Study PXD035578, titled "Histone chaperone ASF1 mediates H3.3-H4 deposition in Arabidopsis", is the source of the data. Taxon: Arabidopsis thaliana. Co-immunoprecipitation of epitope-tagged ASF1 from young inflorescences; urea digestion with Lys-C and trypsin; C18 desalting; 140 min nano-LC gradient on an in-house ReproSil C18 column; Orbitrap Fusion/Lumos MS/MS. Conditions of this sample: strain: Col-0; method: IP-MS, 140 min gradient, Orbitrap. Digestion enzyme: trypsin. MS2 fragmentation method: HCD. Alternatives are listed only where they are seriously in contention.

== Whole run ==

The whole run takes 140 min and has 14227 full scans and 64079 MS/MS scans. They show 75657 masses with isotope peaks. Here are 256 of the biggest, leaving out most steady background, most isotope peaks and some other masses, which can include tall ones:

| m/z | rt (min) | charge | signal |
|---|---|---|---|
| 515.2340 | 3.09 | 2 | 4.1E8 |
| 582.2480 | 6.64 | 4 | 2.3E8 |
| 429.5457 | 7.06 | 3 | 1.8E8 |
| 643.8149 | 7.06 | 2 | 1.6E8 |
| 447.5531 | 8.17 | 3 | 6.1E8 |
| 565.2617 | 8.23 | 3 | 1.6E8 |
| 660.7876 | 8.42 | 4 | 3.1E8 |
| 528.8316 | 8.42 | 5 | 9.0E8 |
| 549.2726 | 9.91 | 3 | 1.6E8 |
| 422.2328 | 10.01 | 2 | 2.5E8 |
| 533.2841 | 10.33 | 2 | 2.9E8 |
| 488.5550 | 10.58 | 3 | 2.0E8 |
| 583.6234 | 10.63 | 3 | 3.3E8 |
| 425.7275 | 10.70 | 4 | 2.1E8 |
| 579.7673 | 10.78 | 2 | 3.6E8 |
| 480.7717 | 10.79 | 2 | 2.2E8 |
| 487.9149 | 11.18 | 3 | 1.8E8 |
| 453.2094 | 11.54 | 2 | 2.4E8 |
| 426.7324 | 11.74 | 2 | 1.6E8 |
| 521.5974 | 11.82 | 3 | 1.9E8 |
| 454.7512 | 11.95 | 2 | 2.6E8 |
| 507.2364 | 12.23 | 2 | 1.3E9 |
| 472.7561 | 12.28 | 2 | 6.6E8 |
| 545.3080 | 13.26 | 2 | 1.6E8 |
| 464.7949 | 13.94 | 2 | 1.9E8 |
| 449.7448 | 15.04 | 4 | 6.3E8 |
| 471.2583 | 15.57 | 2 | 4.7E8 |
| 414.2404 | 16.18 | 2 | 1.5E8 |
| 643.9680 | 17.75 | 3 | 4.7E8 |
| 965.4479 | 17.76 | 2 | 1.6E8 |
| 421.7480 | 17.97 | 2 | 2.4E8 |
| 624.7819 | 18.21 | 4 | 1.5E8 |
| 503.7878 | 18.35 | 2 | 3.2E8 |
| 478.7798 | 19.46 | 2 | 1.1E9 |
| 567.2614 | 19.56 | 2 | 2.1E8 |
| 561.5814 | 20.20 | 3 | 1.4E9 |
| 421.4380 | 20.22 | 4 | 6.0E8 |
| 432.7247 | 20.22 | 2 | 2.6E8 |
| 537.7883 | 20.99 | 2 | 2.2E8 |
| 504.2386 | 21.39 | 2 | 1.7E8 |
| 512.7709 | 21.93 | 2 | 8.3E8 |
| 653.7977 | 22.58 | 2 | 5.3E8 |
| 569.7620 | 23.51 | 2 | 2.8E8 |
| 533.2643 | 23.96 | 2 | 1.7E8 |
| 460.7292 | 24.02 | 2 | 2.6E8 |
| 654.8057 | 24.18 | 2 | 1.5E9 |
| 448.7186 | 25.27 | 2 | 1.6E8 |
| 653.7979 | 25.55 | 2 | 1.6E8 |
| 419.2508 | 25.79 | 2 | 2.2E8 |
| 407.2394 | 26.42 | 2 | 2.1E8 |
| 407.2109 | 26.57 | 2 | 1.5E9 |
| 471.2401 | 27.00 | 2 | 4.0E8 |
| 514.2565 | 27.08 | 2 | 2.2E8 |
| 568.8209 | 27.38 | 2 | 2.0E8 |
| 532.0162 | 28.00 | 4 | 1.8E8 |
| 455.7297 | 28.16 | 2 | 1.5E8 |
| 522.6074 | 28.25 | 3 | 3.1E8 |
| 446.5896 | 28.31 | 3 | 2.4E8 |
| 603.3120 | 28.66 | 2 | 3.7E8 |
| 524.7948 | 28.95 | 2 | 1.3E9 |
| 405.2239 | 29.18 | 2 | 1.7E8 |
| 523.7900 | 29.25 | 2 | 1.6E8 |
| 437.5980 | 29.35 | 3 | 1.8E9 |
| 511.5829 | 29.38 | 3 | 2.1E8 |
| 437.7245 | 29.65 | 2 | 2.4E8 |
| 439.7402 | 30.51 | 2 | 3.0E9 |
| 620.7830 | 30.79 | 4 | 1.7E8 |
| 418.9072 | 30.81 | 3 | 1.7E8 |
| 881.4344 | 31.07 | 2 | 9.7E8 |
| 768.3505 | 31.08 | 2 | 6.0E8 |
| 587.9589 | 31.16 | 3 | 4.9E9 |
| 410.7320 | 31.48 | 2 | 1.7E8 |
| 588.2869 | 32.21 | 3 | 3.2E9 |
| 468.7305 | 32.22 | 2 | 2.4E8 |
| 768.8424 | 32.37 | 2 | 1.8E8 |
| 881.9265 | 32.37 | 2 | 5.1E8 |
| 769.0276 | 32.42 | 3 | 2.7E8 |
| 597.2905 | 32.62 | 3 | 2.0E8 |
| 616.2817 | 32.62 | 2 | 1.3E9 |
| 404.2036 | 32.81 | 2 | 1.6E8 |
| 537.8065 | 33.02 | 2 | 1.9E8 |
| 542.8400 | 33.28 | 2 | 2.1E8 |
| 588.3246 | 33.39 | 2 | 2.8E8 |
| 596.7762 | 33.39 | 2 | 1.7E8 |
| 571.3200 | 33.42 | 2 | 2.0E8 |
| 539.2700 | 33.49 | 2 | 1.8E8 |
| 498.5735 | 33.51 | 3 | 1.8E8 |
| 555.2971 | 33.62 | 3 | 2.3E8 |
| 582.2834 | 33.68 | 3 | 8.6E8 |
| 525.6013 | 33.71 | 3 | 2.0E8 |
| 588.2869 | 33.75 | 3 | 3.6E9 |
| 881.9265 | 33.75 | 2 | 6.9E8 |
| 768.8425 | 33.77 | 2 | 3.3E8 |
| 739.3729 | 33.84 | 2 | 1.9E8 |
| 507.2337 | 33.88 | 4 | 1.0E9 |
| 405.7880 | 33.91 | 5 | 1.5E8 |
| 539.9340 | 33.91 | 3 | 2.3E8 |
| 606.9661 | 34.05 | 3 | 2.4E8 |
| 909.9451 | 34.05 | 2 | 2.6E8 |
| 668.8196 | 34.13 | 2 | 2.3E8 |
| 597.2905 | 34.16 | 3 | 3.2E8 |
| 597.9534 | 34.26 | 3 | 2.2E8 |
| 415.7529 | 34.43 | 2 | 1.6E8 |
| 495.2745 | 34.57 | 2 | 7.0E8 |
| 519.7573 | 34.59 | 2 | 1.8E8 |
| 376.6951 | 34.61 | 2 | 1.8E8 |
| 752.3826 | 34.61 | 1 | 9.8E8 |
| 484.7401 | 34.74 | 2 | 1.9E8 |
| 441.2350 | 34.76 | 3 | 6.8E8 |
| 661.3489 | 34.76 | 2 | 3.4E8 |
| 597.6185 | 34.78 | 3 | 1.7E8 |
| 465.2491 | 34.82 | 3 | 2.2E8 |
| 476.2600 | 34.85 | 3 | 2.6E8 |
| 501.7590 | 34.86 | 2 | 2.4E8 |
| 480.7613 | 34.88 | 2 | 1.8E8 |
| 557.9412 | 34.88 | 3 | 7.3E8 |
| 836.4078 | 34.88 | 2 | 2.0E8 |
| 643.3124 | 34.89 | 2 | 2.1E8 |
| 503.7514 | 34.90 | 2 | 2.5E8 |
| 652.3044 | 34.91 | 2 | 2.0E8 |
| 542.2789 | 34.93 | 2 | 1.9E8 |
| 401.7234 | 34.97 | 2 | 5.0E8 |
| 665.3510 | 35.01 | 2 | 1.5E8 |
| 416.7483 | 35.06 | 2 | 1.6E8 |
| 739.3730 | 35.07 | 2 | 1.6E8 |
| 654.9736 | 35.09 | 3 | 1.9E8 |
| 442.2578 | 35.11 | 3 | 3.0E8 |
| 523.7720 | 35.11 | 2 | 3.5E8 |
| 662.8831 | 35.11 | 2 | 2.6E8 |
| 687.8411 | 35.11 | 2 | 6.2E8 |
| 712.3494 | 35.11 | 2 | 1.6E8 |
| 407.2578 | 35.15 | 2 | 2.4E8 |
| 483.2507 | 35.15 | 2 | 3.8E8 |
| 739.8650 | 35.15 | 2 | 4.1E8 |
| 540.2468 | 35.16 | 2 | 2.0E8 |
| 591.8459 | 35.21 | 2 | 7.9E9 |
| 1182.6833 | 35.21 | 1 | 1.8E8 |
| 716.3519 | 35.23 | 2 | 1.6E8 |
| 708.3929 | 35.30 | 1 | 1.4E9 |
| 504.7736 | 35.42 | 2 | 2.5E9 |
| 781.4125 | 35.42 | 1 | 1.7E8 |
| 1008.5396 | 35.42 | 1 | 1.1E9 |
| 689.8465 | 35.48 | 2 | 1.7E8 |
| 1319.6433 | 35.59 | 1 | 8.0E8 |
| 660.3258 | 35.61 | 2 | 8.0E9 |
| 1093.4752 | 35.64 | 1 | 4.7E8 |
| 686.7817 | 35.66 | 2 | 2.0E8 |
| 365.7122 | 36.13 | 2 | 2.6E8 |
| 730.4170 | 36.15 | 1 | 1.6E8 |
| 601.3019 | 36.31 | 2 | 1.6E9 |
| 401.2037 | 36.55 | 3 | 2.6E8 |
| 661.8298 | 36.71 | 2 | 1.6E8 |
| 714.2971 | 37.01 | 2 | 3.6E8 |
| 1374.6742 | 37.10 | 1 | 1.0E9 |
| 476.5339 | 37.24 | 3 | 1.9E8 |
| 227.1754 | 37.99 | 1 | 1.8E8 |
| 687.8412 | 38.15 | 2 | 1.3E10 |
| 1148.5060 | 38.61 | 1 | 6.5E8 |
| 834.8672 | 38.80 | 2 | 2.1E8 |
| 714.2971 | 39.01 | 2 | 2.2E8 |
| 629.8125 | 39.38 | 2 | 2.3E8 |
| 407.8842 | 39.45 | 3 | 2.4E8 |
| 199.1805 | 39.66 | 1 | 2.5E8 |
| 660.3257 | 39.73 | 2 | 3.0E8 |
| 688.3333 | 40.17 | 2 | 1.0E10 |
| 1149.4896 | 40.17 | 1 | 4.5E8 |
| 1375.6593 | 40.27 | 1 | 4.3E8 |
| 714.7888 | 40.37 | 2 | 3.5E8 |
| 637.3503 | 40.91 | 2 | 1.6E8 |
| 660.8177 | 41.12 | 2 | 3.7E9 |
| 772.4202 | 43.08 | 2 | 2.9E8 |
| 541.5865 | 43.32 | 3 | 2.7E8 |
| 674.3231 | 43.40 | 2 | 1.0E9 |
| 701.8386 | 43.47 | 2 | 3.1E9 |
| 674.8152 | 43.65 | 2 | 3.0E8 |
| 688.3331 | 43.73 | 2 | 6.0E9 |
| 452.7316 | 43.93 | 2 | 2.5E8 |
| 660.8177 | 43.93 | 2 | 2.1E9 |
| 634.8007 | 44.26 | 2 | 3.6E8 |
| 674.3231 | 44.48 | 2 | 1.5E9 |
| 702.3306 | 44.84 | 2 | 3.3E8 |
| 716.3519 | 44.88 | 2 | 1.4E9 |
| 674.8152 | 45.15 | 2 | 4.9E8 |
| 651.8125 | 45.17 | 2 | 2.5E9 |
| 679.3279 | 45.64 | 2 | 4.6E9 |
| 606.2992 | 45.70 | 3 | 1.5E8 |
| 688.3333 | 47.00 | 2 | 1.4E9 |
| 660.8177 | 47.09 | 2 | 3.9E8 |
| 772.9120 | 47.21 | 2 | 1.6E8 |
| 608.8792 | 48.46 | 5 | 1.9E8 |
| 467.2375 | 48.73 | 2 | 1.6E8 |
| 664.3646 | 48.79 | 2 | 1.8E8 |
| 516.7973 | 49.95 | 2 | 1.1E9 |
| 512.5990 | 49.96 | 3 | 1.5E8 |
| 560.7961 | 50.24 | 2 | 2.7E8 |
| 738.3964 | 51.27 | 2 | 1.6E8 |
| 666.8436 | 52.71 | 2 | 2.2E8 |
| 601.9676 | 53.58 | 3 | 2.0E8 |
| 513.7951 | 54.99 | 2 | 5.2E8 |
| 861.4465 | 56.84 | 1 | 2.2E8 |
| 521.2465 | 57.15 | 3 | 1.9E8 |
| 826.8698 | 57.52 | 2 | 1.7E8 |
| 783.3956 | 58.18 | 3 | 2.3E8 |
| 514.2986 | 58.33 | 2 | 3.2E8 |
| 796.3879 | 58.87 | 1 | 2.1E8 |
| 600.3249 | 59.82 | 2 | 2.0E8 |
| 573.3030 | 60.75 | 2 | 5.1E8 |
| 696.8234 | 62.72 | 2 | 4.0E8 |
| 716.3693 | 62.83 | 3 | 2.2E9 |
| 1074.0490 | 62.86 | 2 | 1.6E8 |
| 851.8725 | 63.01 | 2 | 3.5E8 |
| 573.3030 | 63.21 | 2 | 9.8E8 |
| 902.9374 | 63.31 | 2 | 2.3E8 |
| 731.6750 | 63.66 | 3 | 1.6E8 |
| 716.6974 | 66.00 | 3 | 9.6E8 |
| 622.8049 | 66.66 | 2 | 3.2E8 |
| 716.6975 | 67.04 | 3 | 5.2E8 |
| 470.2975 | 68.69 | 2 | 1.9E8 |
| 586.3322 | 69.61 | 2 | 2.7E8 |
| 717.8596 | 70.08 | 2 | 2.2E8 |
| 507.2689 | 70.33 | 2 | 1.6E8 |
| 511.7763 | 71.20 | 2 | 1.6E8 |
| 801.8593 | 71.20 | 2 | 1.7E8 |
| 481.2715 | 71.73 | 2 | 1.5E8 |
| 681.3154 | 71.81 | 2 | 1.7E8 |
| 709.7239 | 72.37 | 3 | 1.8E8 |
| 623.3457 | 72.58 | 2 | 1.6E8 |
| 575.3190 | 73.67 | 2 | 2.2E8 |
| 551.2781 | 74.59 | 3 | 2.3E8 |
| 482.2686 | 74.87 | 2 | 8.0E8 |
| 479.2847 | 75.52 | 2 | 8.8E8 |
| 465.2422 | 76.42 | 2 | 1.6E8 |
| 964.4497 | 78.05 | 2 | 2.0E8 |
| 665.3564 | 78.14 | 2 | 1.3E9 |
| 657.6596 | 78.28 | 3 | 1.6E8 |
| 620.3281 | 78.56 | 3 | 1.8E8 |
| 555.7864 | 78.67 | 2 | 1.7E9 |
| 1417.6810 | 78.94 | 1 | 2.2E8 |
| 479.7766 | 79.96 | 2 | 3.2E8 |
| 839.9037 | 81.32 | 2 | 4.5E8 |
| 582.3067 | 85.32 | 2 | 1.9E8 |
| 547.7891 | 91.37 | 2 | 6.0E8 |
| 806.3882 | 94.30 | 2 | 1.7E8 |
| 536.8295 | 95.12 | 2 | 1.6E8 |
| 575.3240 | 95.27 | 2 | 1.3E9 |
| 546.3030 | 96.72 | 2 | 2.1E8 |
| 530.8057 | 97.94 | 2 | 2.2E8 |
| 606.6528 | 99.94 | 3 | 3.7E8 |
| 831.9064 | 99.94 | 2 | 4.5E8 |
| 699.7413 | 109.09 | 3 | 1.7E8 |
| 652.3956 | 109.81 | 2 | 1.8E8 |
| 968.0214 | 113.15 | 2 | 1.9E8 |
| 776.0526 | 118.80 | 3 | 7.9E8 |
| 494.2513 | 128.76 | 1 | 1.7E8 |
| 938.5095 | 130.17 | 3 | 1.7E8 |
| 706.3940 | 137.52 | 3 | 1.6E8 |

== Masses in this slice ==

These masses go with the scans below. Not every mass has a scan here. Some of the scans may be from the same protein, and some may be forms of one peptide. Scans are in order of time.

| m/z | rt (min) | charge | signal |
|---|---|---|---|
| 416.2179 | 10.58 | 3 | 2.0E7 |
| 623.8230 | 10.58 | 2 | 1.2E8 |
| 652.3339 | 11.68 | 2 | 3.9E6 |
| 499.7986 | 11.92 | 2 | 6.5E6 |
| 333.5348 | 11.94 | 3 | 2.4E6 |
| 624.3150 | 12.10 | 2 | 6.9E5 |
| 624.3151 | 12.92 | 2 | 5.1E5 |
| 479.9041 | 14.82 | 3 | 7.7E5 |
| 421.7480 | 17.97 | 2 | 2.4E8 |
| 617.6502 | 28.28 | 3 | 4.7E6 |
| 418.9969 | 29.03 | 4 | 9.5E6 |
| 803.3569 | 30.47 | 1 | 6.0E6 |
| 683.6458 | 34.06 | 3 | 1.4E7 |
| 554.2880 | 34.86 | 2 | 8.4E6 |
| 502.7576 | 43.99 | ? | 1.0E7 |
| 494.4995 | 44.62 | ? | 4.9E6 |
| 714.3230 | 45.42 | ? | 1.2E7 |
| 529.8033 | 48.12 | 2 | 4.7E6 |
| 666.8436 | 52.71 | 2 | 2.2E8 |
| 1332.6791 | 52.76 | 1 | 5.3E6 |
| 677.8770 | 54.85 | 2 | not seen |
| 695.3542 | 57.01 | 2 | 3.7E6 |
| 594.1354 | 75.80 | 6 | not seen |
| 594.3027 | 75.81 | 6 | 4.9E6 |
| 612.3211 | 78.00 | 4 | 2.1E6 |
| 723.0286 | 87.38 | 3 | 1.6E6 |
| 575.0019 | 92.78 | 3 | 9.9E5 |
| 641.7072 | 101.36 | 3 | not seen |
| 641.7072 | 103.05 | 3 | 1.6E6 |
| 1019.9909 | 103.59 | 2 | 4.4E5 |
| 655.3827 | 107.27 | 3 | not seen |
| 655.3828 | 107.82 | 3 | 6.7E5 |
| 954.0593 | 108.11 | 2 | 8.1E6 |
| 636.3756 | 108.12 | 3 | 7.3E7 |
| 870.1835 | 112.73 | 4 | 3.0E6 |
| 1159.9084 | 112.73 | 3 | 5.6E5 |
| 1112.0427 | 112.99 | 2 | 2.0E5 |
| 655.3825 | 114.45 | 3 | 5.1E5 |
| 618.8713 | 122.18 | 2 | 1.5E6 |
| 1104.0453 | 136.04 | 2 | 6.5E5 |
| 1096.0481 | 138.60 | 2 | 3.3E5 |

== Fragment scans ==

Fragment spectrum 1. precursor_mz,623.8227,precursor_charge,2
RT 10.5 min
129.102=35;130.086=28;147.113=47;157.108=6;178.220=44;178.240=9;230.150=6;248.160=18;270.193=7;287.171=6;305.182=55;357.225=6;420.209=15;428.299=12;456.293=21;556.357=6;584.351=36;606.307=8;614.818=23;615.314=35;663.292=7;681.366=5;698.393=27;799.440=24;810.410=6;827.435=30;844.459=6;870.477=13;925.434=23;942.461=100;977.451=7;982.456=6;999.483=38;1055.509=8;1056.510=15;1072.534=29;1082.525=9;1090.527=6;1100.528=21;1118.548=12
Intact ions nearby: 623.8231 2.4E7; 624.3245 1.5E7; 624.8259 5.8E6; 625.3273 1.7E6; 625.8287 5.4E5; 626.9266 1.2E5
What each peak is: 129.102: y1-H2O; 130.086: y1-NH3; 147.113: y1; 230.150: y2-H2O; 248.160: y2; 270.193: b2; 287.171: y3-H2O; 305.182: y3; 357.225: b3; 420.209: y4; 428.299: a4; 456.293: b4; 556.357: a5; 584.351: b5; 614.818: p-H2O++; 615.314: p-NH3++; 663.292: y6; 681.366: b6-NH3; 698.393: b6; 799.440: a7; 810.410: b7-NH3; 827.435: b7; 925.434: b8-NH3; 942.461: b8; 977.451: y9; 982.456: b9-NH3; 999.483: b9; 1072.534: y10-H2O; 1082.525: b10-H2O; 1090.527: y10; 1100.528: b10
Interpretation: RISVQNEDGTK [high, 99%]

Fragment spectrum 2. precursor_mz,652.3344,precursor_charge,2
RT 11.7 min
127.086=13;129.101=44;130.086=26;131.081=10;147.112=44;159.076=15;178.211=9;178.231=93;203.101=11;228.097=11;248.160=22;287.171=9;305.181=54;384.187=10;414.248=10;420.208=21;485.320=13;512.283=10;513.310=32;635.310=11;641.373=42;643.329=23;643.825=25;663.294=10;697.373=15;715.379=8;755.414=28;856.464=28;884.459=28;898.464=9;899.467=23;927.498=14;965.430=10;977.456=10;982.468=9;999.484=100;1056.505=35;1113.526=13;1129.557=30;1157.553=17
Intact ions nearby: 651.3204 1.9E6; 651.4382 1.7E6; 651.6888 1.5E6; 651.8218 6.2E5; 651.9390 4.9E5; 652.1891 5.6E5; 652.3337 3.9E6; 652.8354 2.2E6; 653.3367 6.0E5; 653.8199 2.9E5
Against scan 1, the neutral mass is about 57.02 Da heavier. Shared peaks include scan 1's y1, y2, y3, y4, y6 and y9. Shifted by that mass: that scan's b3 to 414.248, b4 to 513.310, b5 to 641.373, b6 to 755.414, b7 to 884.459.
What each peak is: 129.101: y1-H2O; 130.086: y1-NH3; 131.081: int. GT-CO; 147.112: y1; 159.076: int. GT; 248.160: y2; 287.171: y3-H2O; 305.181: y3; 414.248: b3; 420.208: y4; 485.320: a4; 513.310: b4; 641.373: b5; 643.329: p-H2O++; 643.825: p-NH3++; 663.294: y6; 755.414: b6; 856.464: a7; 884.459: b7; 977.456: y9; 999.484: b8; 1056.505: b9; 1129.557: a10; 1157.553: b10
Interpretation: [Carbamidomethyl]-RISVQNEDGTK [medium, 70%]

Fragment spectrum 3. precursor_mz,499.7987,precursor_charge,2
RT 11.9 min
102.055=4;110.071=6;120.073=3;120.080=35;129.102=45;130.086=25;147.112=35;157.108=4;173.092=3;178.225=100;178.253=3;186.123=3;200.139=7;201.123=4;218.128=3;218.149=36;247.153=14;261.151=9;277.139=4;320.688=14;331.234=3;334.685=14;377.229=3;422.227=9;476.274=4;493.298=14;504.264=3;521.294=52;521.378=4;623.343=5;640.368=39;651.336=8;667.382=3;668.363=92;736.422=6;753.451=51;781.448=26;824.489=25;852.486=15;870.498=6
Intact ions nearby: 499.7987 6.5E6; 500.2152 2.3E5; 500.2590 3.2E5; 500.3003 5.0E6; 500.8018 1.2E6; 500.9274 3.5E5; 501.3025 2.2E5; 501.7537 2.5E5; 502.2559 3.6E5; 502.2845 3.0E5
What each peak is: 110.071: immonium H; 120.080: immonium F; 129.102: y1-H2O; 130.086: y1-NH3; 147.112: y1; 200.139: y2-H2O; 201.123: y2-NH3; 218.149: y2; 261.151: b5++; 277.139: b2-NH3; 331.234: y3; 334.685: b6++; 422.227: b4; 493.298: a5; 504.264: b5-NH3; 521.294: b5; 640.368: a6; 651.336: b6-NH3; 668.363: b6; 753.451: a7; 781.448: b7; 824.489: a8; 852.486: b8
Interpretation: RHAGVFIAK [high, 99%]

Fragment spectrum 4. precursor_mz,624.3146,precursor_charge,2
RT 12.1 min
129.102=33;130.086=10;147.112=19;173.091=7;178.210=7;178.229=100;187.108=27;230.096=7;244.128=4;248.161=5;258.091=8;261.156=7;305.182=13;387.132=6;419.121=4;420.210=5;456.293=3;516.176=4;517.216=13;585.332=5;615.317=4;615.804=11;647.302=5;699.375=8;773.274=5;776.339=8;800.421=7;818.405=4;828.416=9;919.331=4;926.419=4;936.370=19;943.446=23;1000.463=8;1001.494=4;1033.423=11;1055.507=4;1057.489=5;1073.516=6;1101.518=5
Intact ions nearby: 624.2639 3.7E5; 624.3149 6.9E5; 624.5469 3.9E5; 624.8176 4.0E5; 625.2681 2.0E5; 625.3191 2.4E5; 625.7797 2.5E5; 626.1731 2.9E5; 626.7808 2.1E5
Against scan 1, the neutral mass is about 0.98 Da heavier. Recurring here: that scan's b4, y1, y2, y3 and y4. Moved by the same mass: that scan's b5 to 585.332, b6 to 699.375, b7 to 828.416, b8 to 943.446, b9 to 1000.463.
What each peak is: 129.102: y1-H2O; 130.086: y1-NH3; 147.112: y1; 248.161: y2; 305.182: y3; 420.210: y4; 456.293: b4; 585.332: b5; 615.317: p-H2O++; 615.804: p-NH3++; 699.375: b6; 800.421: a7; 828.416: b7; 926.419: b8-NH3; 943.446: b8; 1000.463: b9; 1073.516: y10-H2O; 1101.518: b10
Interpretation: RISVQ[Deamidated]NEDGTK [fairly high, 90%]; or RISVQN[Deamidated]EDGTK [very low, 10%]

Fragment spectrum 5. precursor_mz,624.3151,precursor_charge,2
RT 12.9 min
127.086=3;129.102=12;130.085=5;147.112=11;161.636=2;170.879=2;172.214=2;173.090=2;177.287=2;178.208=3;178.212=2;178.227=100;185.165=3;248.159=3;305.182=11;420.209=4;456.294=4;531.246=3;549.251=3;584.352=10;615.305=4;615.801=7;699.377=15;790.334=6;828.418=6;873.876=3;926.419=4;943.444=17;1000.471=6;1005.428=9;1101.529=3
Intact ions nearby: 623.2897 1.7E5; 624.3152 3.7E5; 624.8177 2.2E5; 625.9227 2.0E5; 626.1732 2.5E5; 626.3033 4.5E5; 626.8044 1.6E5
The same precursor as scan 4. A modification may sit on another residue here, which would move the fragments between the two sites. Shared peaks include that scan's b7, b8, b9, b10, y1, y2, y3 and y4.
What each peak is: 129.102: y1-H2O; 130.085: y1-NH3; 147.112: y1; 248.159: y2; 305.182: y3; 420.209: y4; 456.294: b4; 531.246: y5-H2O; 549.251: y5; 584.352: b5; 615.305: p-H2O++; 615.801: p-NH3++; 699.377: b6; 828.418: b7; 926.419: b8-NH3; 943.444: b8; 1000.471: b9; 1101.529: b10
Interpretation: RISVQN[Deamidated]EDGTK [high, 99%]

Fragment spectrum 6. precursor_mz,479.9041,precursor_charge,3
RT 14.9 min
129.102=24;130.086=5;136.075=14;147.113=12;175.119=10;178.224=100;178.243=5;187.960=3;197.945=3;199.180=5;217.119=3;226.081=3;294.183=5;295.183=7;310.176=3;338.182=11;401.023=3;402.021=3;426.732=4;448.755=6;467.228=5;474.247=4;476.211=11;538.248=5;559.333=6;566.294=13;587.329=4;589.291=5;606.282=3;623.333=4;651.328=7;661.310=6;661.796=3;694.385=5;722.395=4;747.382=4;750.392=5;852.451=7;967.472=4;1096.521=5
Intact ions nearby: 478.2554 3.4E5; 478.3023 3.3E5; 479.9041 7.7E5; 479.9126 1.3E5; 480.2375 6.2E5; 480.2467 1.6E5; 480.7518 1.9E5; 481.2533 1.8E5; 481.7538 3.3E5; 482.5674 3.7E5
What each peak is: 136.075: immonium Y; 175.119: y1; 338.182: y2; 426.732: y7++; 467.228: y3; 566.294: y4; 661.310: y11-NH3++; 694.385: y5; 852.451: y7; 967.472: y8; 1096.521: y9
Interpretation: VQNEDGTKVEYR [high, 99%]

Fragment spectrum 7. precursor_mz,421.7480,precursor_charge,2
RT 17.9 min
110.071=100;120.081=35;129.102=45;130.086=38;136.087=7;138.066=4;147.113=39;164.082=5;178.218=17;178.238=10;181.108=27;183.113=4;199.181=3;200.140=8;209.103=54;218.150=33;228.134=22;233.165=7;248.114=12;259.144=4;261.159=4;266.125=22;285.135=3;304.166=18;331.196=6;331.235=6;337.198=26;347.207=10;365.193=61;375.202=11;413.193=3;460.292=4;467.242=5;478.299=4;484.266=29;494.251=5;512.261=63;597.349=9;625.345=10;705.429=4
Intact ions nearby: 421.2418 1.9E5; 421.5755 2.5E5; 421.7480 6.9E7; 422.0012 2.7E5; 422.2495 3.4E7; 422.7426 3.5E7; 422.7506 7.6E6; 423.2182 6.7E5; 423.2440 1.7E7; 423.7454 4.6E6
Relative to scan 3, the neutral mass is about 156.10 Da lighter. Recurring here: scan 3's y1, y2 and y3. Shifted by that mass: scan 3's b4 to 266.125 (b3 here), b5 to 365.193 (b4 here), b6 to 512.261 (b5 here), b7 to 625.345 (b6 here).
What each peak is: 110.071: immonium H; 120.081: immonium F; 129.102: y1-H2O; 130.086: y1-NH3; 147.113: y1; 181.108: a2; 200.140: y2-H2O; 209.103: b2; 218.150: y2; 228.134: int. AGV; 233.165: int. FI-CO; 248.114: b3-H2O; 261.159: int. FI; 266.125: b3; 304.166: int. GVF; 331.235: y3; 337.198: a4; 365.193: b4; 375.202: int. AGVF; 460.292: y4-H2O; 478.299: y4; 484.266: a5; 494.251: b5-H2O; 512.261: b5; 597.349: a6; 625.345: b6; 705.429: y7
Interpretation: HAGVFIAK [high, 99%]

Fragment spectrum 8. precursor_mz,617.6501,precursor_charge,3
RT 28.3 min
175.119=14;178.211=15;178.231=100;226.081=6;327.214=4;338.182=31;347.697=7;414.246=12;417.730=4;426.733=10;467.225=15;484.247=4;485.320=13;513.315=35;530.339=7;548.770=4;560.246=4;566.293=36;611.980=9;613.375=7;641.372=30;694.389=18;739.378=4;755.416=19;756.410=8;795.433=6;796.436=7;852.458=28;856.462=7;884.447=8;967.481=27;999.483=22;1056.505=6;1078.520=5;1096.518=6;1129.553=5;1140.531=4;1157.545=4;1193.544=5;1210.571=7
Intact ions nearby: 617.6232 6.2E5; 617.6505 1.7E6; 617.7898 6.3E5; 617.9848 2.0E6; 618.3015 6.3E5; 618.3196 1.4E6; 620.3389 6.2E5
Compared with scan 6, this peptide measures about 413.24 Da heavier. Recurring here: that scan's y2, y3, y4, y5, y7, y7++, y8 and y9.
What each peak is: 175.119: y1; 327.214: b2; 338.182: y2; 347.697: y5++; 414.246: b3; 417.730: y7-H2O++; 426.733: y7++; 467.225: y3; 484.247: y8++; 485.320: a4; 513.315: b4; 548.770: y9++; 566.293: y4; 611.980: p-NH3+++; 613.375: a5; 641.372: b5; 694.389: y5; 755.416: b6; 795.433: y6; 852.458: y7; 967.481: y8; 999.483: b8; 1056.505: b9; 1078.520: y9-H2O; 1096.518: y9; 1129.553: a10; 1140.531: b10-NH3; 1157.545: b10; 1193.544: y10-NH3; 1210.571: y10
Interpretation: [Carbamidomethyl]-RISVQNEDGTKVEYR [medium, 75%]

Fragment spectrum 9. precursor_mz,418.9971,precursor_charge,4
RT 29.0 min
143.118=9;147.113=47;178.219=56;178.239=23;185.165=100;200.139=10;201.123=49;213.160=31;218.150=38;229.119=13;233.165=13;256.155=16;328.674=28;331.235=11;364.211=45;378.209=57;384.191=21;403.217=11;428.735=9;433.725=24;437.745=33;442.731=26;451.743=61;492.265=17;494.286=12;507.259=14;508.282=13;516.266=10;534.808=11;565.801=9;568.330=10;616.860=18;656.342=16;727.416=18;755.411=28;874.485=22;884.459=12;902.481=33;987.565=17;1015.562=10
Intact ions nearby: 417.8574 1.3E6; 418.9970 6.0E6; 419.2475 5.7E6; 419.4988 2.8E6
Compared with scan 3, the neutral mass is about 674.38 Da heavier. Recurring here: scan 3's y1, y2 and y3.
What each peak is: 147.113: y1; 185.165: a2; 200.139: y2-H2O; 201.123: y2-NH3; 213.160: b2; 218.150: y2; 331.235: y3; 568.330: y10++; 616.860: y11++; 656.342: int. PHRHAG
Interpretation: VIVEPHRHAGVFIAK [fairly high, 90%]

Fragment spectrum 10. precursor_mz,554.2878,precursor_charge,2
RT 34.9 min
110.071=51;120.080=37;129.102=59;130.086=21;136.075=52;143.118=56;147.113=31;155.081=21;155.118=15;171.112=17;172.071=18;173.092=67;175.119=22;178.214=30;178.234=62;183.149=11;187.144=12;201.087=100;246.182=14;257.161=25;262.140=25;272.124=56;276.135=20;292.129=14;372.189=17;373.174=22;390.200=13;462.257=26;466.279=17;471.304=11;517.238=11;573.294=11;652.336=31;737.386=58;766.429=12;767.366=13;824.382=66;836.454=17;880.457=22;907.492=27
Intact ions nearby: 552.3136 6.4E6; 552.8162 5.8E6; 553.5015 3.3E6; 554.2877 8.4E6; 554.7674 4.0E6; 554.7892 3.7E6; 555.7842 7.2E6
What each peak is: 120.080: immonium F; 129.102: y1-H2O; 130.086: y1-NH3; 147.113: y1; 173.092: a2; 201.087: b2; 246.182: y2; 272.124: b3; 462.257: y4; 573.294: y5-NH3; 737.386: y6; 836.454: y7; 907.492: y8
Interpretation: AEAVFQSEVK [high, 99%]

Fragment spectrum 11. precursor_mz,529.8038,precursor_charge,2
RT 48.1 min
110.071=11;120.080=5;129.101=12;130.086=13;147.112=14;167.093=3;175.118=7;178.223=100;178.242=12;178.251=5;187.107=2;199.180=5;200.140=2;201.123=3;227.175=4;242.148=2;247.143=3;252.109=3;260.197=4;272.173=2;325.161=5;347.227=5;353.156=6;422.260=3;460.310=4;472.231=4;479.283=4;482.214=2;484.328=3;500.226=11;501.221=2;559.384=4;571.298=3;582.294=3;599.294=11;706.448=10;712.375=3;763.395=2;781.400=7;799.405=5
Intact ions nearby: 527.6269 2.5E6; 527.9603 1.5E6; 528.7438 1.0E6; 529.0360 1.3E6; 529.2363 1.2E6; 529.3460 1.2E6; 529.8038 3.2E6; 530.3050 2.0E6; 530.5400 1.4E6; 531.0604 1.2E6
What each peak is: 110.071: immonium H; 120.080: immonium F; 129.101: y1-H2O; 130.086: y1-NH3; 147.112: y1; 201.123: int. IS; 247.143: int. FV; 252.109: int. GGH; 260.197: y2; 325.161: a4; 347.227: y3; 353.156: b4; 422.260: y7++; 460.310: y4; 472.231: a5; 479.283: y9++; 482.214: b5-H2O; 500.226: b5; 559.384: y5; 571.298: a6; 599.294: b6; 706.448: y6; 712.375: b7; 781.400: b8-H2O; 799.405: b8
Interpretation: TGGHFVISIK [high, 99%]

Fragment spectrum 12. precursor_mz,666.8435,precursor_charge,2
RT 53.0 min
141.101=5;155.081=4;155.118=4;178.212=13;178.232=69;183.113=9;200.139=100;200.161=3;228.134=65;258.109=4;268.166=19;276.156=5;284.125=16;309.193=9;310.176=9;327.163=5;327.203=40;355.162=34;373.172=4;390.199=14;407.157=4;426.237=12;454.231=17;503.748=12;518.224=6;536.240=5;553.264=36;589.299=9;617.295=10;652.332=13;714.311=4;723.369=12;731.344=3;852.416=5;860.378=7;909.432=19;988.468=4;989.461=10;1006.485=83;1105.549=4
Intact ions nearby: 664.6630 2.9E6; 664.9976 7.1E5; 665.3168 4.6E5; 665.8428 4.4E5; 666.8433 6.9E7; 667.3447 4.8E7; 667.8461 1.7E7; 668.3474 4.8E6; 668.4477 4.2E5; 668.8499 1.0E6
What each peak is: 155.081: int. PG; 200.139: a2; 228.134: b2; 258.109: int. GEA; 276.156: y2; 284.125: int. PGE; 309.193: b3-H2O; 310.176: b3-NH3; 327.203: b3; 355.162: int. PGEA; 373.172: y3-NH3; 390.199: y3; 407.157: int. YNE; 454.231: int. PGEAV; 503.748: y9++; 536.240: y4-NH3; 553.264: y4; 617.295: int. PGEAVY; 652.332: y5; 723.369: y6; 852.416: y7; 909.432: y8; 988.468: y9-H2O; 989.461: y9-NH3; 1006.485: y9; 1105.549: y10
Interpretation: NLVPGEAVYNEK [high, 99%]

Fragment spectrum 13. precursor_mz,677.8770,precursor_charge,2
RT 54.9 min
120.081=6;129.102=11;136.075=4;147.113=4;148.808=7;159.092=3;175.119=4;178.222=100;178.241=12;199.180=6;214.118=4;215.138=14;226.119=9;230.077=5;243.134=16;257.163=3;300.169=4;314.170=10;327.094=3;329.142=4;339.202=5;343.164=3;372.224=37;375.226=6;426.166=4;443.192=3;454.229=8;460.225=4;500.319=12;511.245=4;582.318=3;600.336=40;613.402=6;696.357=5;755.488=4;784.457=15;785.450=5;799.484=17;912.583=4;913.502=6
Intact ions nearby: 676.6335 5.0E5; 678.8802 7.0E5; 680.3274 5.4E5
What each peak is: 129.102: y1-H2O; 147.113: y1; 159.092: immonium W; 214.118: b3; 226.119: int. PGA; 257.163: y3-H2O; 329.142: b4; 343.164: int. DNI; 372.224: y4; 426.166: b5-NH3; 443.192: b5; 500.319: y5; 613.402: y6; 799.484: y7
Interpretation: GGVDNIWIKPGAK [high, 99%]

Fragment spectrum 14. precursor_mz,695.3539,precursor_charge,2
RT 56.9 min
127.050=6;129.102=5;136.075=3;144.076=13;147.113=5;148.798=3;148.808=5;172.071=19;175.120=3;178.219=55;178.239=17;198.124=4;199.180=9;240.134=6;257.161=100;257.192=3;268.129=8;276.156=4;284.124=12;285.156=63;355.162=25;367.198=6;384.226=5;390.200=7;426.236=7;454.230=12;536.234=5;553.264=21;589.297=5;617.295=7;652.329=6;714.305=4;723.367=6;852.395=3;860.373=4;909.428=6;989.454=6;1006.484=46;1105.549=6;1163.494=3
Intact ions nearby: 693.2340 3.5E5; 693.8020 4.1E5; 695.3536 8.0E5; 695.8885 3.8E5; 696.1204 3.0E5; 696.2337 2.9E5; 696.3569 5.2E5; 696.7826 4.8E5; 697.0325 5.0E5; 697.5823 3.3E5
Compared with scan 12, this peptide measures about 57.02 Da heavier. The peaks in common include that scan's y2, y3, y4, y5, y6, y8, y9 and y10. Shifted by that mass: that scan's b2 to 285.156, b3 to 384.226.
What each peak is: 129.102: y1-H2O; 136.075: immonium Y; 144.076: a1; 147.113: y1; 172.071: b1; 257.161: a2; 268.129: b2-NH3; 276.156: y2; 284.124: int. PGE; 285.156: b2; 355.162: int. PGEA; 367.198: b3-NH3; 384.226: b3; 390.200: y3; 454.230: int. PGEAV; 536.234: y4-NH3; 553.264: y4; 617.295: int. PGEAVY; 652.329: y5; 723.367: y6; 852.395: y7; 909.428: y8; 989.454: y9-NH3; 1006.484: y9; 1105.549: y10
Interpretation: [Carbamidomethyl]-NLVPGEAVYNEK [medium, 80%]

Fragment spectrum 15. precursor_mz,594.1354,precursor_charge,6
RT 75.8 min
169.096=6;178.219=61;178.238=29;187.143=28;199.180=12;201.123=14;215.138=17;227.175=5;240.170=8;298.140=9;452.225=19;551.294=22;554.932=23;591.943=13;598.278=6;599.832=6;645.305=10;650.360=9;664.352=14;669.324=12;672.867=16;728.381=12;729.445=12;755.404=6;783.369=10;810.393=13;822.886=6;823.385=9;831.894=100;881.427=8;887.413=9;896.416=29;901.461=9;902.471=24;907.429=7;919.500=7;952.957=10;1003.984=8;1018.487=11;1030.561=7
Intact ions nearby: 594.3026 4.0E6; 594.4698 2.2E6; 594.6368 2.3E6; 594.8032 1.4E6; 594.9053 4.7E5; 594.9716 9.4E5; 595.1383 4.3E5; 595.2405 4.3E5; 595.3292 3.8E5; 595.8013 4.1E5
What each peak is: 169.096: int. PA; 187.143: int. TL-CO; 201.123: int. VT; 215.138: int. TL; 298.140: int. PAE; 452.225: y4; 551.294: y5; 554.932: y14+++; 599.832: b10++; 645.305: y11++; 650.360: y6; 664.352: b11++; 669.324: y17+++; 728.381: b12++; 755.404: b6; 783.369: y13++; 810.393: y7; 822.886: y14-H2O++; 823.385: y14-NH3++; 831.894: y14++; 881.427: y8; 887.413: y15-H2O++; 896.416: y15++; 902.471: b7; 952.957: y16++; 1018.487: y9; 1030.561: b8
Interpretation: KLQQEQFKPAEQVTLEPFERDHAC[Carbamidomethyl]VVGGYR [high, 99%]

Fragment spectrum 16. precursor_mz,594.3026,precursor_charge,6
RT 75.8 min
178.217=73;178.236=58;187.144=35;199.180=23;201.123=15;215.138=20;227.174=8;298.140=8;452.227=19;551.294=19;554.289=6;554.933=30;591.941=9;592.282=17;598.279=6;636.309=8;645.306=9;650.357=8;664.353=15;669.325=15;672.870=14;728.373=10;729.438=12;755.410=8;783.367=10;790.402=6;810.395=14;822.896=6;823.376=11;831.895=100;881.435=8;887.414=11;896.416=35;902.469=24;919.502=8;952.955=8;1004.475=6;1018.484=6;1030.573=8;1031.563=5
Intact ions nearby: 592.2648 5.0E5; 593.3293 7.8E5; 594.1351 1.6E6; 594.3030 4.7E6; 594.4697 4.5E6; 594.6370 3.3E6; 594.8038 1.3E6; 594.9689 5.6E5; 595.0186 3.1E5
What each peak is: 187.144: int. TL-CO; 201.123: int. VT; 215.138: int. TL; 298.140: int. PAE; 452.227: y4; 551.294: y5; 554.933: y14+++; 636.309: y11-H2O++; 645.306: y11++; 650.357: y6; 664.353: b11++; 669.325: y17+++; 728.373: b12++; 755.410: b6; 783.367: y13++; 810.395: y7; 822.896: y14-H2O++; 823.376: y14-NH3++; 831.895: y14++; 881.435: y8; 887.414: y15-H2O++; 896.416: y15++; 902.469: b7; 952.955: y16++; 1018.484: y9; 1030.573: b8
Interpretation: KLQQEQFKPAEQVTLEPFERDHAC[Carbamidomethyl]VVGGYR at M+1 [high, 99%]

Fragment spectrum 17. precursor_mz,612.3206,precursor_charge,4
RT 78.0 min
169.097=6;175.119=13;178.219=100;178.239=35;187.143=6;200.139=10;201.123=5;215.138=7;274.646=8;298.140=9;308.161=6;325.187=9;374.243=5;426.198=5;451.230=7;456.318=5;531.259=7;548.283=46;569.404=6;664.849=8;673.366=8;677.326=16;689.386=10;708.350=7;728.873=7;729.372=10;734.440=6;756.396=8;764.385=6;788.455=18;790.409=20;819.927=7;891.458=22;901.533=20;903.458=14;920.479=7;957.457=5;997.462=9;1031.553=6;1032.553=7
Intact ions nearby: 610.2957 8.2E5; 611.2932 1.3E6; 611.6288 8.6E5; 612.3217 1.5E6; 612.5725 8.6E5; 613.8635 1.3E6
What each peak is: 175.119: y1; 274.646: y4++; 298.140: int. PAE; 426.198: int. PAEQ; 451.230: y3; 531.259: y4-NH3; 548.283: y4; 664.849: b11++; 677.326: y5; 728.873: b12++; 729.372: b12++ 13C; 756.396: b6; 790.409: y6; 819.927: b14-H2O++; 891.458: y7; 903.458: b7; 1031.553: b8
Interpretation: KLQQEQ[Deamidated]FKPAEQVTLEPFER [very low, 35%]; or KLQQ[Deamidated]EQFKPAEQVTLEPFER [very low, 30%]; or KLQ[Deamidated]QEQFKPAEQVTLEPFER [very low, 30%]

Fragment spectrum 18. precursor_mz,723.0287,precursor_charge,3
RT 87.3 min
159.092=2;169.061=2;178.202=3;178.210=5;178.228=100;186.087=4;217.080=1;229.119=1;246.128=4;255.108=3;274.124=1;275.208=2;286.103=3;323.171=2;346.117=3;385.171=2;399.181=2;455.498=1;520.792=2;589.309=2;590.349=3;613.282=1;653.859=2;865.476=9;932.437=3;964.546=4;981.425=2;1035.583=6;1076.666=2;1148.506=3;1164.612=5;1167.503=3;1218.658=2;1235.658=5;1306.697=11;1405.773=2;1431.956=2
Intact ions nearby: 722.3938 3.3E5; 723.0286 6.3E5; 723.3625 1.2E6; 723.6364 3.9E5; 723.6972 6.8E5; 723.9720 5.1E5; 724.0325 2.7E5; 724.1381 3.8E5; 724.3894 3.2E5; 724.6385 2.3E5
What each peak is: 169.061: b2-NH3; 186.087: b2; 275.208: y2; 346.117: b3; 590.349: y5; 653.859: y12++; 865.476: y7; 964.546: y8; 1035.583: y9; 1235.658: y11; 1306.697: y12; 1405.773: y13
Interpretation: ANC[Carbamidomethyl]IDSTVAAEAVFQSEVKK [high, 99%]

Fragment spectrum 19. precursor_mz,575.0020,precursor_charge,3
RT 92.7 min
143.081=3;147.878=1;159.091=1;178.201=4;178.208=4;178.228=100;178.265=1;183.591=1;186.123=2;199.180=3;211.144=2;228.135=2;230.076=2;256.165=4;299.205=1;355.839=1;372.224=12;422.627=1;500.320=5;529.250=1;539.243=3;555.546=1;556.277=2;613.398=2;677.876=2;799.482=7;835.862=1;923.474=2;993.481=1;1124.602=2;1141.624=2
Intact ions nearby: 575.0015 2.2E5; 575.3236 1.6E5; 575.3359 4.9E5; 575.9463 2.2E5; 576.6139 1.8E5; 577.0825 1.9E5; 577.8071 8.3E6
Compared with scan 13, this peptide measures about 368.24 Da heavier. Shared peaks include scan 13's y4, y5, y6 and y7.
What each peak is: 143.081: b2; 159.091: immonium W; 228.135: int. LGG; 256.165: b3; 372.224: y4; 500.320: y5; 613.398: y6; 677.876: y13++; 799.482: y7; 1124.602: y10-NH3; 1141.624: y10
Interpretation: AAILGGVDNIWIKPGAK [high, 99%]

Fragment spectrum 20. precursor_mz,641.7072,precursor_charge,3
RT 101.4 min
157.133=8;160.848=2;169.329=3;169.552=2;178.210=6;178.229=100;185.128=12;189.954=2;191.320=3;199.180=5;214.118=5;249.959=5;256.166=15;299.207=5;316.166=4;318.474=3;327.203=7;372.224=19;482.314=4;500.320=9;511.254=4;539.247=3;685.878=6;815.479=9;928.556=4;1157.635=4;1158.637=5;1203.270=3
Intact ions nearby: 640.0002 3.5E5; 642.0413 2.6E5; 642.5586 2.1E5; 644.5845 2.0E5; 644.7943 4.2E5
What each peak is: 157.133: a2; 185.128: b2; 214.118: int. AAA; 256.166: b3; 299.207: a4; 327.203: b4; 372.224: y4; 500.320: y5; 685.878: y13++; 815.479: y7; 928.556: y8; 1157.635: y10; 1158.637: y10 13C
Interpretation: LAAAILGGVDNIW[Oxidation]IKPGAK [medium, 75%]

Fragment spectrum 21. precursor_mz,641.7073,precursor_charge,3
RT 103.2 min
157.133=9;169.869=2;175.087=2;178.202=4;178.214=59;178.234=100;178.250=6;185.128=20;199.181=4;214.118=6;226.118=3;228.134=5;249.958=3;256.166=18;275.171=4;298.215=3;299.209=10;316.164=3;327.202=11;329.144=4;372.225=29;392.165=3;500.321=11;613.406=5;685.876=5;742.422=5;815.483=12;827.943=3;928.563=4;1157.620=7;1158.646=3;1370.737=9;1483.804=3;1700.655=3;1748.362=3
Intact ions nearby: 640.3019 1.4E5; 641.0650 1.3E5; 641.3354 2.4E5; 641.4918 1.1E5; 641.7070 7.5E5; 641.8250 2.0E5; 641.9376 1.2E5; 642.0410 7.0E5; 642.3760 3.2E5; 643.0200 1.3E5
Against scan 19, this peptide measures about 200.12 Da heavier. Recurring here: that scan's y4, y5 and y6.
What each peak is: 157.133: a2; 185.128: b2; 214.118: int. AAA; 226.118: int. PGA; 228.134: int. NI; 256.166: b3; 275.171: y3; 298.215: int. AIL; 299.209: a4; 316.164: int. IW[Oxidation]; 327.202: b4; 329.144: int. VDN; 372.225: y4; 500.321: y5; 613.406: y6; 685.876: y13++; 742.422: y14++; 815.483: y7; 928.563: y8; 1157.620: y10; 1370.737: y13; 1483.804: y14
Interpretation: LAAAILGGVDNIW[Oxidation]IKPGAK [fairly high, 90%]

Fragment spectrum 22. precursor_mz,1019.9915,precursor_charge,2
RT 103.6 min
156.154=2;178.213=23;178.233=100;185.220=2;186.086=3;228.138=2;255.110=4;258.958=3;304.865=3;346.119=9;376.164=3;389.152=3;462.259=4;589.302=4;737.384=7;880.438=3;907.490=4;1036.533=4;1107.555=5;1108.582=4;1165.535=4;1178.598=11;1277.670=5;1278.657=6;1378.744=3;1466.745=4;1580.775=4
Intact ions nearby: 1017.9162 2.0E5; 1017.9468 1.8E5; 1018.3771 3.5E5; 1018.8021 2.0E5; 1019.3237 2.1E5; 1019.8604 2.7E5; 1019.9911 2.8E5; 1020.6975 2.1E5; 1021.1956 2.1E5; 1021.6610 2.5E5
Relative to scan 18, this peptide measures about 128.10 Da lighter. The peaks in common include that scan's b2 and b3. Shifted by that mass: scan 18's y5 to 462.259 (y4 here), y7 to 737.384 (y6 here), y9 to 907.490 (y8 here), y11 to 1107.555 (y10 here), y12 to 1178.598 (y11 here).
What each peak is: 186.086: b2; 346.119: b3; 389.152: int. C[Carbamidomethyl]ID; 462.259: y4; 737.384: y6; 907.490: y8; 1036.533: y9; 1107.555: y10; 1178.598: y11; 1277.670: y12; 1378.744: y13; 1580.775: y15
Interpretation: ANC[Carbamidomethyl]IDSTVAAEAVFQSEVK [high, 99%]

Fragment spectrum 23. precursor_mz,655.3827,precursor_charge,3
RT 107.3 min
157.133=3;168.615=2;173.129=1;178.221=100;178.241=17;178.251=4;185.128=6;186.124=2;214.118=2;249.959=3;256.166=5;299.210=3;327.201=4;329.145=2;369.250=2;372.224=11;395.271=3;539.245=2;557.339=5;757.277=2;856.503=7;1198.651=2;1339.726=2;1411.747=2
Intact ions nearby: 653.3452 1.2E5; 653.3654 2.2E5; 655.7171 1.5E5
What each peak is: 157.133: a2; 185.128: b2; 214.118: int. AAA; 256.166: b3; 299.210: a4; 327.201: b4; 329.145: int. VDN; 369.250: int. AAIL; 372.224: y4; 557.339: y5; 856.503: y7; 1198.651: y10
Interpretation: LAAAILGGVDNIWIK[Carbamidomethyl]PGAK [low, 40%]

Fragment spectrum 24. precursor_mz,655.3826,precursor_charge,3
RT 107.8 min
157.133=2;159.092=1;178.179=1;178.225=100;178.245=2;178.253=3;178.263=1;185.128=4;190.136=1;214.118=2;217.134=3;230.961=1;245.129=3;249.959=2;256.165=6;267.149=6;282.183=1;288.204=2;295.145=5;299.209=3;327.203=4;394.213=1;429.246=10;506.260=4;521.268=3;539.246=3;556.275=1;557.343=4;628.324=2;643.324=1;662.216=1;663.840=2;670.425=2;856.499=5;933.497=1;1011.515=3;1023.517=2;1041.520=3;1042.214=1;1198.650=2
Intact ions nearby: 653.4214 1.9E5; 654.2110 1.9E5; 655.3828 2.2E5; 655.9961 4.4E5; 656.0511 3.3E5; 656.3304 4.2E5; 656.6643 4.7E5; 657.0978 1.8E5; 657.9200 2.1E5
What each peak is: nothing assigned
Interpretation: no peptide assigned

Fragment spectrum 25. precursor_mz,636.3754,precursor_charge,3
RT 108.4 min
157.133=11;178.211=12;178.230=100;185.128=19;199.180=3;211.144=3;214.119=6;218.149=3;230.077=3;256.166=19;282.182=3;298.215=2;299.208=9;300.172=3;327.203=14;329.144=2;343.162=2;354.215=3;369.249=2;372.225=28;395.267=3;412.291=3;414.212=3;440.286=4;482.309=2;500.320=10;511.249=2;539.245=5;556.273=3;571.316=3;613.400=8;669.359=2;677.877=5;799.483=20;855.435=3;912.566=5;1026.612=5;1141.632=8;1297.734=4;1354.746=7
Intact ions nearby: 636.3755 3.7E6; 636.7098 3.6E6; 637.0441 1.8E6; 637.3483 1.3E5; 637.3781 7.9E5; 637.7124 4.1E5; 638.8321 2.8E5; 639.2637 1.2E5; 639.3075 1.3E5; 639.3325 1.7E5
Compared with scan 21, this peptide measures about 16.00 Da lighter. Shared peaks include that scan's b2, b3, b4, y4, y5 and y6. Shifted by that mass, divided by the ion's charge: scan 21's y7 to 799.483, y8 to 912.566, y10 to 1141.632, y13 to 1354.746, y13++ to 677.877.
What each peak is: 157.133: a2; 185.128: b2; 214.119: int. AAA; 218.149: y2; 230.077: int. DN; 256.166: b3; 298.215: int. AIL; 299.208: a4; 300.172: int. IW; 327.203: b4; 329.144: int. VDN; 343.162: int. DNI; 354.215: y4-H2O; 369.249: int. AAIL; 372.225: y4; 412.291: a5; 414.212: int. NIW; 440.286: b5; 500.320: y5; 571.316: y10++; 613.400: y6; 669.359: y13-NH3++; 677.877: y13++; 799.483: y7; 912.566: y8; 1026.612: y9; 1141.632: y10; 1297.734: y12; 1354.746: y13
Interpretation: LAAAILGGVDNIWIKPGAK [high, 99%]

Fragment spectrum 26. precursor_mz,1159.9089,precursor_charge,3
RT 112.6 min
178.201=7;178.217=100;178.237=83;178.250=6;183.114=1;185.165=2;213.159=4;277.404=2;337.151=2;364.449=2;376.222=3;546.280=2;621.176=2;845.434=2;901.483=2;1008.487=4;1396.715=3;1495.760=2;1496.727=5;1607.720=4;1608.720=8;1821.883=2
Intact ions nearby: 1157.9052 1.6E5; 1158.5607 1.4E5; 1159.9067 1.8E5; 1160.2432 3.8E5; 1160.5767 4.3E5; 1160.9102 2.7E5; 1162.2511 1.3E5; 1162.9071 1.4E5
What each peak is: 185.165: a2; 213.159: b2; 376.222: b3; 546.280: y4; 1008.487: y8; 1607.720: y14
Interpretation: VLYLGAASGTTVSHVSDLVGPEGC[Carbamidomethyl]VYAVEFSHR [low, 60%]

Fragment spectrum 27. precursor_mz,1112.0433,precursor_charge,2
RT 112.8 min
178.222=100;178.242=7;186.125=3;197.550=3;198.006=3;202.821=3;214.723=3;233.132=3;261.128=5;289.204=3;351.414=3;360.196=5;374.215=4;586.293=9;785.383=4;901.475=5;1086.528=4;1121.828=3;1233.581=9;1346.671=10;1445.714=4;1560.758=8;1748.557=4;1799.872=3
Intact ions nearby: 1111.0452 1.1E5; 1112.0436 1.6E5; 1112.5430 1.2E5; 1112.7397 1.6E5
What each peak is: 233.132: a2; 261.128: b2; 360.196: b3; 374.215: y3; 586.293: y5; 785.383: y7; 1086.528: y10; 1233.581: y11; 1346.671: y12; 1445.714: y13; 1560.758: y14
Interpretation: M[Oxidation]LVGM[Oxidation]VDVIFSDVAQPDQAR [high, 99%]

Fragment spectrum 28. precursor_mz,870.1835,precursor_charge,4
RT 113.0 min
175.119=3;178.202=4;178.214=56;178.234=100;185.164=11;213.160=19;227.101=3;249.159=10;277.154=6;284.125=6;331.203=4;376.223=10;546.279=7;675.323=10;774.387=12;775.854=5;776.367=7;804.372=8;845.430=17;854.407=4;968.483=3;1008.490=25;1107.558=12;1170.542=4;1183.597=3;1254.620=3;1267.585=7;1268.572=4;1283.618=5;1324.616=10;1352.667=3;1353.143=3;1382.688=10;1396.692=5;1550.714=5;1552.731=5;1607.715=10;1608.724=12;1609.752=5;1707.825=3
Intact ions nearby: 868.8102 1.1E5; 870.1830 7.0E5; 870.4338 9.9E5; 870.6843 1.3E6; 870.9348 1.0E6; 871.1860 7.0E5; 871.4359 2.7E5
What each peak is: 175.119: y1; 185.164: a2; 213.160: b2; 284.125: int. GPE; 376.223: b3; 546.279: y4; 675.323: y5; 774.387: y6; 775.854: y13++; 804.372: y14++; 845.430: y7; 1008.490: y8; 1107.558: y9; 1267.585: y10; 1324.616: y11; 1352.667: b27++; 1550.714: y13; 1607.715: y14; 1608.724: y14 13C
Interpretation: VLYLGAASGTTVSHVSDLVGPEGC[Carbamidomethyl]VYAVEFSHR [fairly high, 90%]

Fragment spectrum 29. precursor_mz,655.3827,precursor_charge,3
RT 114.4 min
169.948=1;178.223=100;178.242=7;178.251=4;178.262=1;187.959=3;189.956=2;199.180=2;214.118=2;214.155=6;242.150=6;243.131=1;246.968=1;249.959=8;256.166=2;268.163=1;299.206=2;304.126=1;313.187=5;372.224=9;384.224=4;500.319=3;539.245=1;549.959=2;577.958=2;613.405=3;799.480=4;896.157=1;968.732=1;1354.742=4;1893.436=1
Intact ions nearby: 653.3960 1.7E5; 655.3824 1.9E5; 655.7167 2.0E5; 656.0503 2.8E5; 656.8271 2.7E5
What each peak is: 214.118: int. AAA; 214.155: a2; 242.150: b2; 256.166: int. AAI; 313.187: b3; 372.224: y4; 384.224: b4; 500.319: y5; 613.405: y6; 799.480: y7; 1354.742: y13
Interpretation: [Carbamidomethyl]-LAAAILGGVDNIWIKPGAK [low, 40%]

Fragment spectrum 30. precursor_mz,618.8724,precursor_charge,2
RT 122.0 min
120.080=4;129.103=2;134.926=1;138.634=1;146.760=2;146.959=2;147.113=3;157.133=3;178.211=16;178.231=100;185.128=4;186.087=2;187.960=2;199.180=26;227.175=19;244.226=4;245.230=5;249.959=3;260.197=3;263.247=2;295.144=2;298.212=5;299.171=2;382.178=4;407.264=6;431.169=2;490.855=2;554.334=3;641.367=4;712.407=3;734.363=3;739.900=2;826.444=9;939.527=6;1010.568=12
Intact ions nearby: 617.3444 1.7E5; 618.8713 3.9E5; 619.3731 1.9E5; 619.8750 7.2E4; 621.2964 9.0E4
What each peak is: 120.080: immonium F; 129.103: y1-H2O; 147.113: y1; 199.180: a2; 227.175: b2; 260.197: y2; 298.212: b3; 299.171: int. ALN; 382.178: int. SFF; 407.264: y3; 554.334: y4; 641.367: y5; 712.407: y6; 826.444: y7; 939.527: y8; 1010.568: y9
Interpretation: ILALNASFFLK [high, 99%]

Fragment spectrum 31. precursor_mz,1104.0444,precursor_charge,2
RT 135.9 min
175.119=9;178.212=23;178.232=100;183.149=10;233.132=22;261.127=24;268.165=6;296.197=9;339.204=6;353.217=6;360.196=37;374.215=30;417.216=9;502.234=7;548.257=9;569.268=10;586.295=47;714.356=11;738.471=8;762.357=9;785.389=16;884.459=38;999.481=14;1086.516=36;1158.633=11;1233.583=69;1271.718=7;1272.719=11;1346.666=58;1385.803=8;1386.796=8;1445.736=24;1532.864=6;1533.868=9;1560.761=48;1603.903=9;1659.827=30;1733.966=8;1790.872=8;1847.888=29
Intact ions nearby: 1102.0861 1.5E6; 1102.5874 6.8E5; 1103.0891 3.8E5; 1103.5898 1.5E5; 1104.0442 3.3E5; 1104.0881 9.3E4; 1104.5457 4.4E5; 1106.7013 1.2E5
Against scan 27, the neutral mass is about 16.00 Da lighter. Recurring here: that scan's y3, y5, y7, y10, y11, y12, y13 and y14.
What each peak is: 175.119: y1; 233.132: a2; 261.127: b2; 296.197: b3-CH4SO; 353.217: b4-CH4SO; 360.196: b3; 374.215: y3; 417.216: b4; 548.257: b5; 569.268: y5-NH3; 586.295: y5; 714.356: y6; 762.357: b7; 785.389: y7; 884.459: y8; 999.481: y9; 1086.516: y10; 1233.583: y11; 1346.666: y12; 1445.736: y13; 1560.761: y14; 1659.827: y15; 1790.872: y16; 1847.888: y17
Interpretation: M[Oxidation]LVGMVDVIFSDVAQPDQAR [high, 99%]

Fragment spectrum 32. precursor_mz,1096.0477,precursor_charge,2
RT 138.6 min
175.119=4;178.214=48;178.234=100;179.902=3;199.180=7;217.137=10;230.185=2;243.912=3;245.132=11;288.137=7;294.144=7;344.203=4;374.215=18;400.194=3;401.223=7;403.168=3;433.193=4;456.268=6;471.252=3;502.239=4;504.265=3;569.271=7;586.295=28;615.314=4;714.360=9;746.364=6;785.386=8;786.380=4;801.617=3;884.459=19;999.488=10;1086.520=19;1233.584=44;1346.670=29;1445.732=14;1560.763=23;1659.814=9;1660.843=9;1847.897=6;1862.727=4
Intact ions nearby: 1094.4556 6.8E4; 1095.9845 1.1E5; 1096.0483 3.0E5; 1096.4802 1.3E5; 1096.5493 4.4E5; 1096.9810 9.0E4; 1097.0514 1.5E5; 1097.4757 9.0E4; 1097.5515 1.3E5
Compared with scan 31, this peptide measures about 15.99 Da lighter. The peaks in common include that scan's y8, y9, y10, y11, y12, y13, y14 and y17. Shifted by that mass: that scan's b2 to 245.132, b3 to 344.203, b4 to 401.223, b7 to 746.364.
What each peak is: 175.119: y1; 217.137: a2; 245.132: b2; 288.137: int. VGM; 344.203: b3; 374.215: y3; 401.223: b4; 403.168: int. GMVD; 569.271: y5-NH3; 586.295: y5; 714.360: y6; 746.364: b7; 785.386: y7; 884.459: y8; 999.488: y9; 1086.520: y10; 1233.584: y11; 1346.670: y12; 1445.732: y13; 1560.763: y14; 1847.897: y17
Interpretation: MLVGMVDVIFSDVAQPDQAR [high, 99%]

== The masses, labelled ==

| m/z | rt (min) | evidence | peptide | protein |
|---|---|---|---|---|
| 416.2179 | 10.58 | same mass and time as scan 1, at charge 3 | RISVQNEDGTK | FIB1 (or a close relative) |
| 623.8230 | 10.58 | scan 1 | RISVQNEDGTK | FIB1 (or a close relative) |
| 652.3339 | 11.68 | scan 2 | [Carbamidomethyl]-RISVQNEDGTK (uncertain) | FIB1 (or a close relative), if the peptide is right |
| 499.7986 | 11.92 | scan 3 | RHAGVFIAK | FIB1 (or a close relative) |
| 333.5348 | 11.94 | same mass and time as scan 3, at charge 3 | RHAGVFIAK | FIB1 (or a close relative) |
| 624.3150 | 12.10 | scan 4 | RISVQ[Deamidated]NEDGTK (site uncertain) | FIB1 (or a close relative) |
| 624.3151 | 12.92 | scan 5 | RISVQN[Deamidated]EDGTK | FIB1 (or a close relative) |
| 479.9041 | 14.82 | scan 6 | VQNEDGTKVEYR | FIB1 |
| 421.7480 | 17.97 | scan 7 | HAGVFIAK | FIB1 (or a close relative) |
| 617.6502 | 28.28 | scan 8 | [Carbamidomethyl]-RISVQNEDGTKVEYR (uncertain) | FIB1, if the peptide is right |
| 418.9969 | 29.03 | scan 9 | VIVEPHRHAGVFIAK | FIB1 (or a close relative) |
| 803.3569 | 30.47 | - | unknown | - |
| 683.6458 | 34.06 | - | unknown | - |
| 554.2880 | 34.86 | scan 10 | AEAVFQSEVK | FIB1 |
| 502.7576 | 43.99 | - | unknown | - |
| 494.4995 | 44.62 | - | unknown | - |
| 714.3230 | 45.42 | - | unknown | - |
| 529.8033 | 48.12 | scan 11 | TGGHFVISIK | FIB1 |
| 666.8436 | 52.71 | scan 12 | NLVPGEAVYNEK | FIB1 (or a close relative) |
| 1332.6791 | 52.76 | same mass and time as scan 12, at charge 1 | NLVPGEAVYNEK | FIB1 (or a close relative) |
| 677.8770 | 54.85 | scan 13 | GGVDNIWIKPGAK | FIB1 (or a close relative) |
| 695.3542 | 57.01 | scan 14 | [Carbamidomethyl]-NLVPGEAVYNEK (uncertain) | FIB1 (or a close relative), if the peptide is right |
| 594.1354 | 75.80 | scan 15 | KLQQEQFKPAEQVTLEPFERDHAC[Carbamidomethyl]VVGGYR | FIB1 (or a close relative) |
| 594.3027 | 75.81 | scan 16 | KLQQEQFKPAEQVTLEPFERDHAC[Carbamidomethyl]VVGGYR at M+1 | FIB1 (or a close relative) |
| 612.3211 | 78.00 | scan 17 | KLQQEQ[Deamidated]FKPAEQVTLEPFER (site uncertain) | FIB1 (or a close relative) |
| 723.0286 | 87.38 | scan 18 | ANC[Carbamidomethyl]IDSTVAAEAVFQSEVKK | FIB1 |
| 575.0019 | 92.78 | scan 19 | AAILGGVDNIWIKPGAK | FIB1 (or a close relative) |
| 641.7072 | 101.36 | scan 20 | LAAAILGGVDNIW[Oxidation]IKPGAK (uncertain) | FIB1 (or a close relative), if the peptide is right |
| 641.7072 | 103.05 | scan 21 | LAAAILGGVDNIW[Oxidation]IKPGAK | FIB1 (or a close relative) |
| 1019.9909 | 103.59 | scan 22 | ANC[Carbamidomethyl]IDSTVAAEAVFQSEVK | FIB1 |
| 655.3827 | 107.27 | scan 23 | LAAAILGGVDNIWIK[Carbamidomethyl]PGAK (only a guess) | FIB1 (or a close relative), if the peptide is right |
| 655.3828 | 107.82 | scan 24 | unknown | - |
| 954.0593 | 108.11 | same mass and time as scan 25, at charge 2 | LAAAILGGVDNIWIKPGAK | FIB1 (or a close relative) |
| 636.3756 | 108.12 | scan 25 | LAAAILGGVDNIWIKPGAK | FIB1 (or a close relative) |
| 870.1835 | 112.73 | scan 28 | VLYLGAASGTTVSHVSDLVGPEGC[Carbamidomethyl]VYAVEFSHR | FIB1 (or a close relative) |
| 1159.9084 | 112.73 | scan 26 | VLYLGAASGTTVSHVSDLVGPEGC[Carbamidomethyl]VYAVEFSHR (uncertain) | FIB1 (or a close relative), if the peptide is right |
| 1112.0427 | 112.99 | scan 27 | M[Oxidation]LVGM[Oxidation]VDVIFSDVAQPDQAR | FIB1 (or a close relative) |
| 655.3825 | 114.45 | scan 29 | [Carbamidomethyl]-LAAAILGGVDNIWIKPGAK (only a guess) | FIB1 (or a close relative), if the peptide is right |
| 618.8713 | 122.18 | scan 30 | ILALNASFFLK | FIB1 |
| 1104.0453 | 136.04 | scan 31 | M[Oxidation]LVGMVDVIFSDVAQPDQAR | FIB1 (or a close relative) |
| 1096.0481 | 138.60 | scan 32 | MLVGMVDVIFSDVAQPDQAR | FIB1 (or a close relative) |

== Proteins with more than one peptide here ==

- Scans 1, 3, 4, 5, 6, 7, 9, 10, 11, 12, 13, 15, 16, 17, 18, 19, 21, 22, 25, 27, 28, 30, 31 and 32: 18 peptides of rRNA 2'-O-methyltransferase fibrillarin 1 (FIB1, Q9FEF8). These scans cover residues 69-83, 93-119, 128-179 and 209-298 of its 308 residues. 12 of the peptides could also come from a close relative. Scans 2, 8, 14, 20, 23, 26 and 29 may belong here too.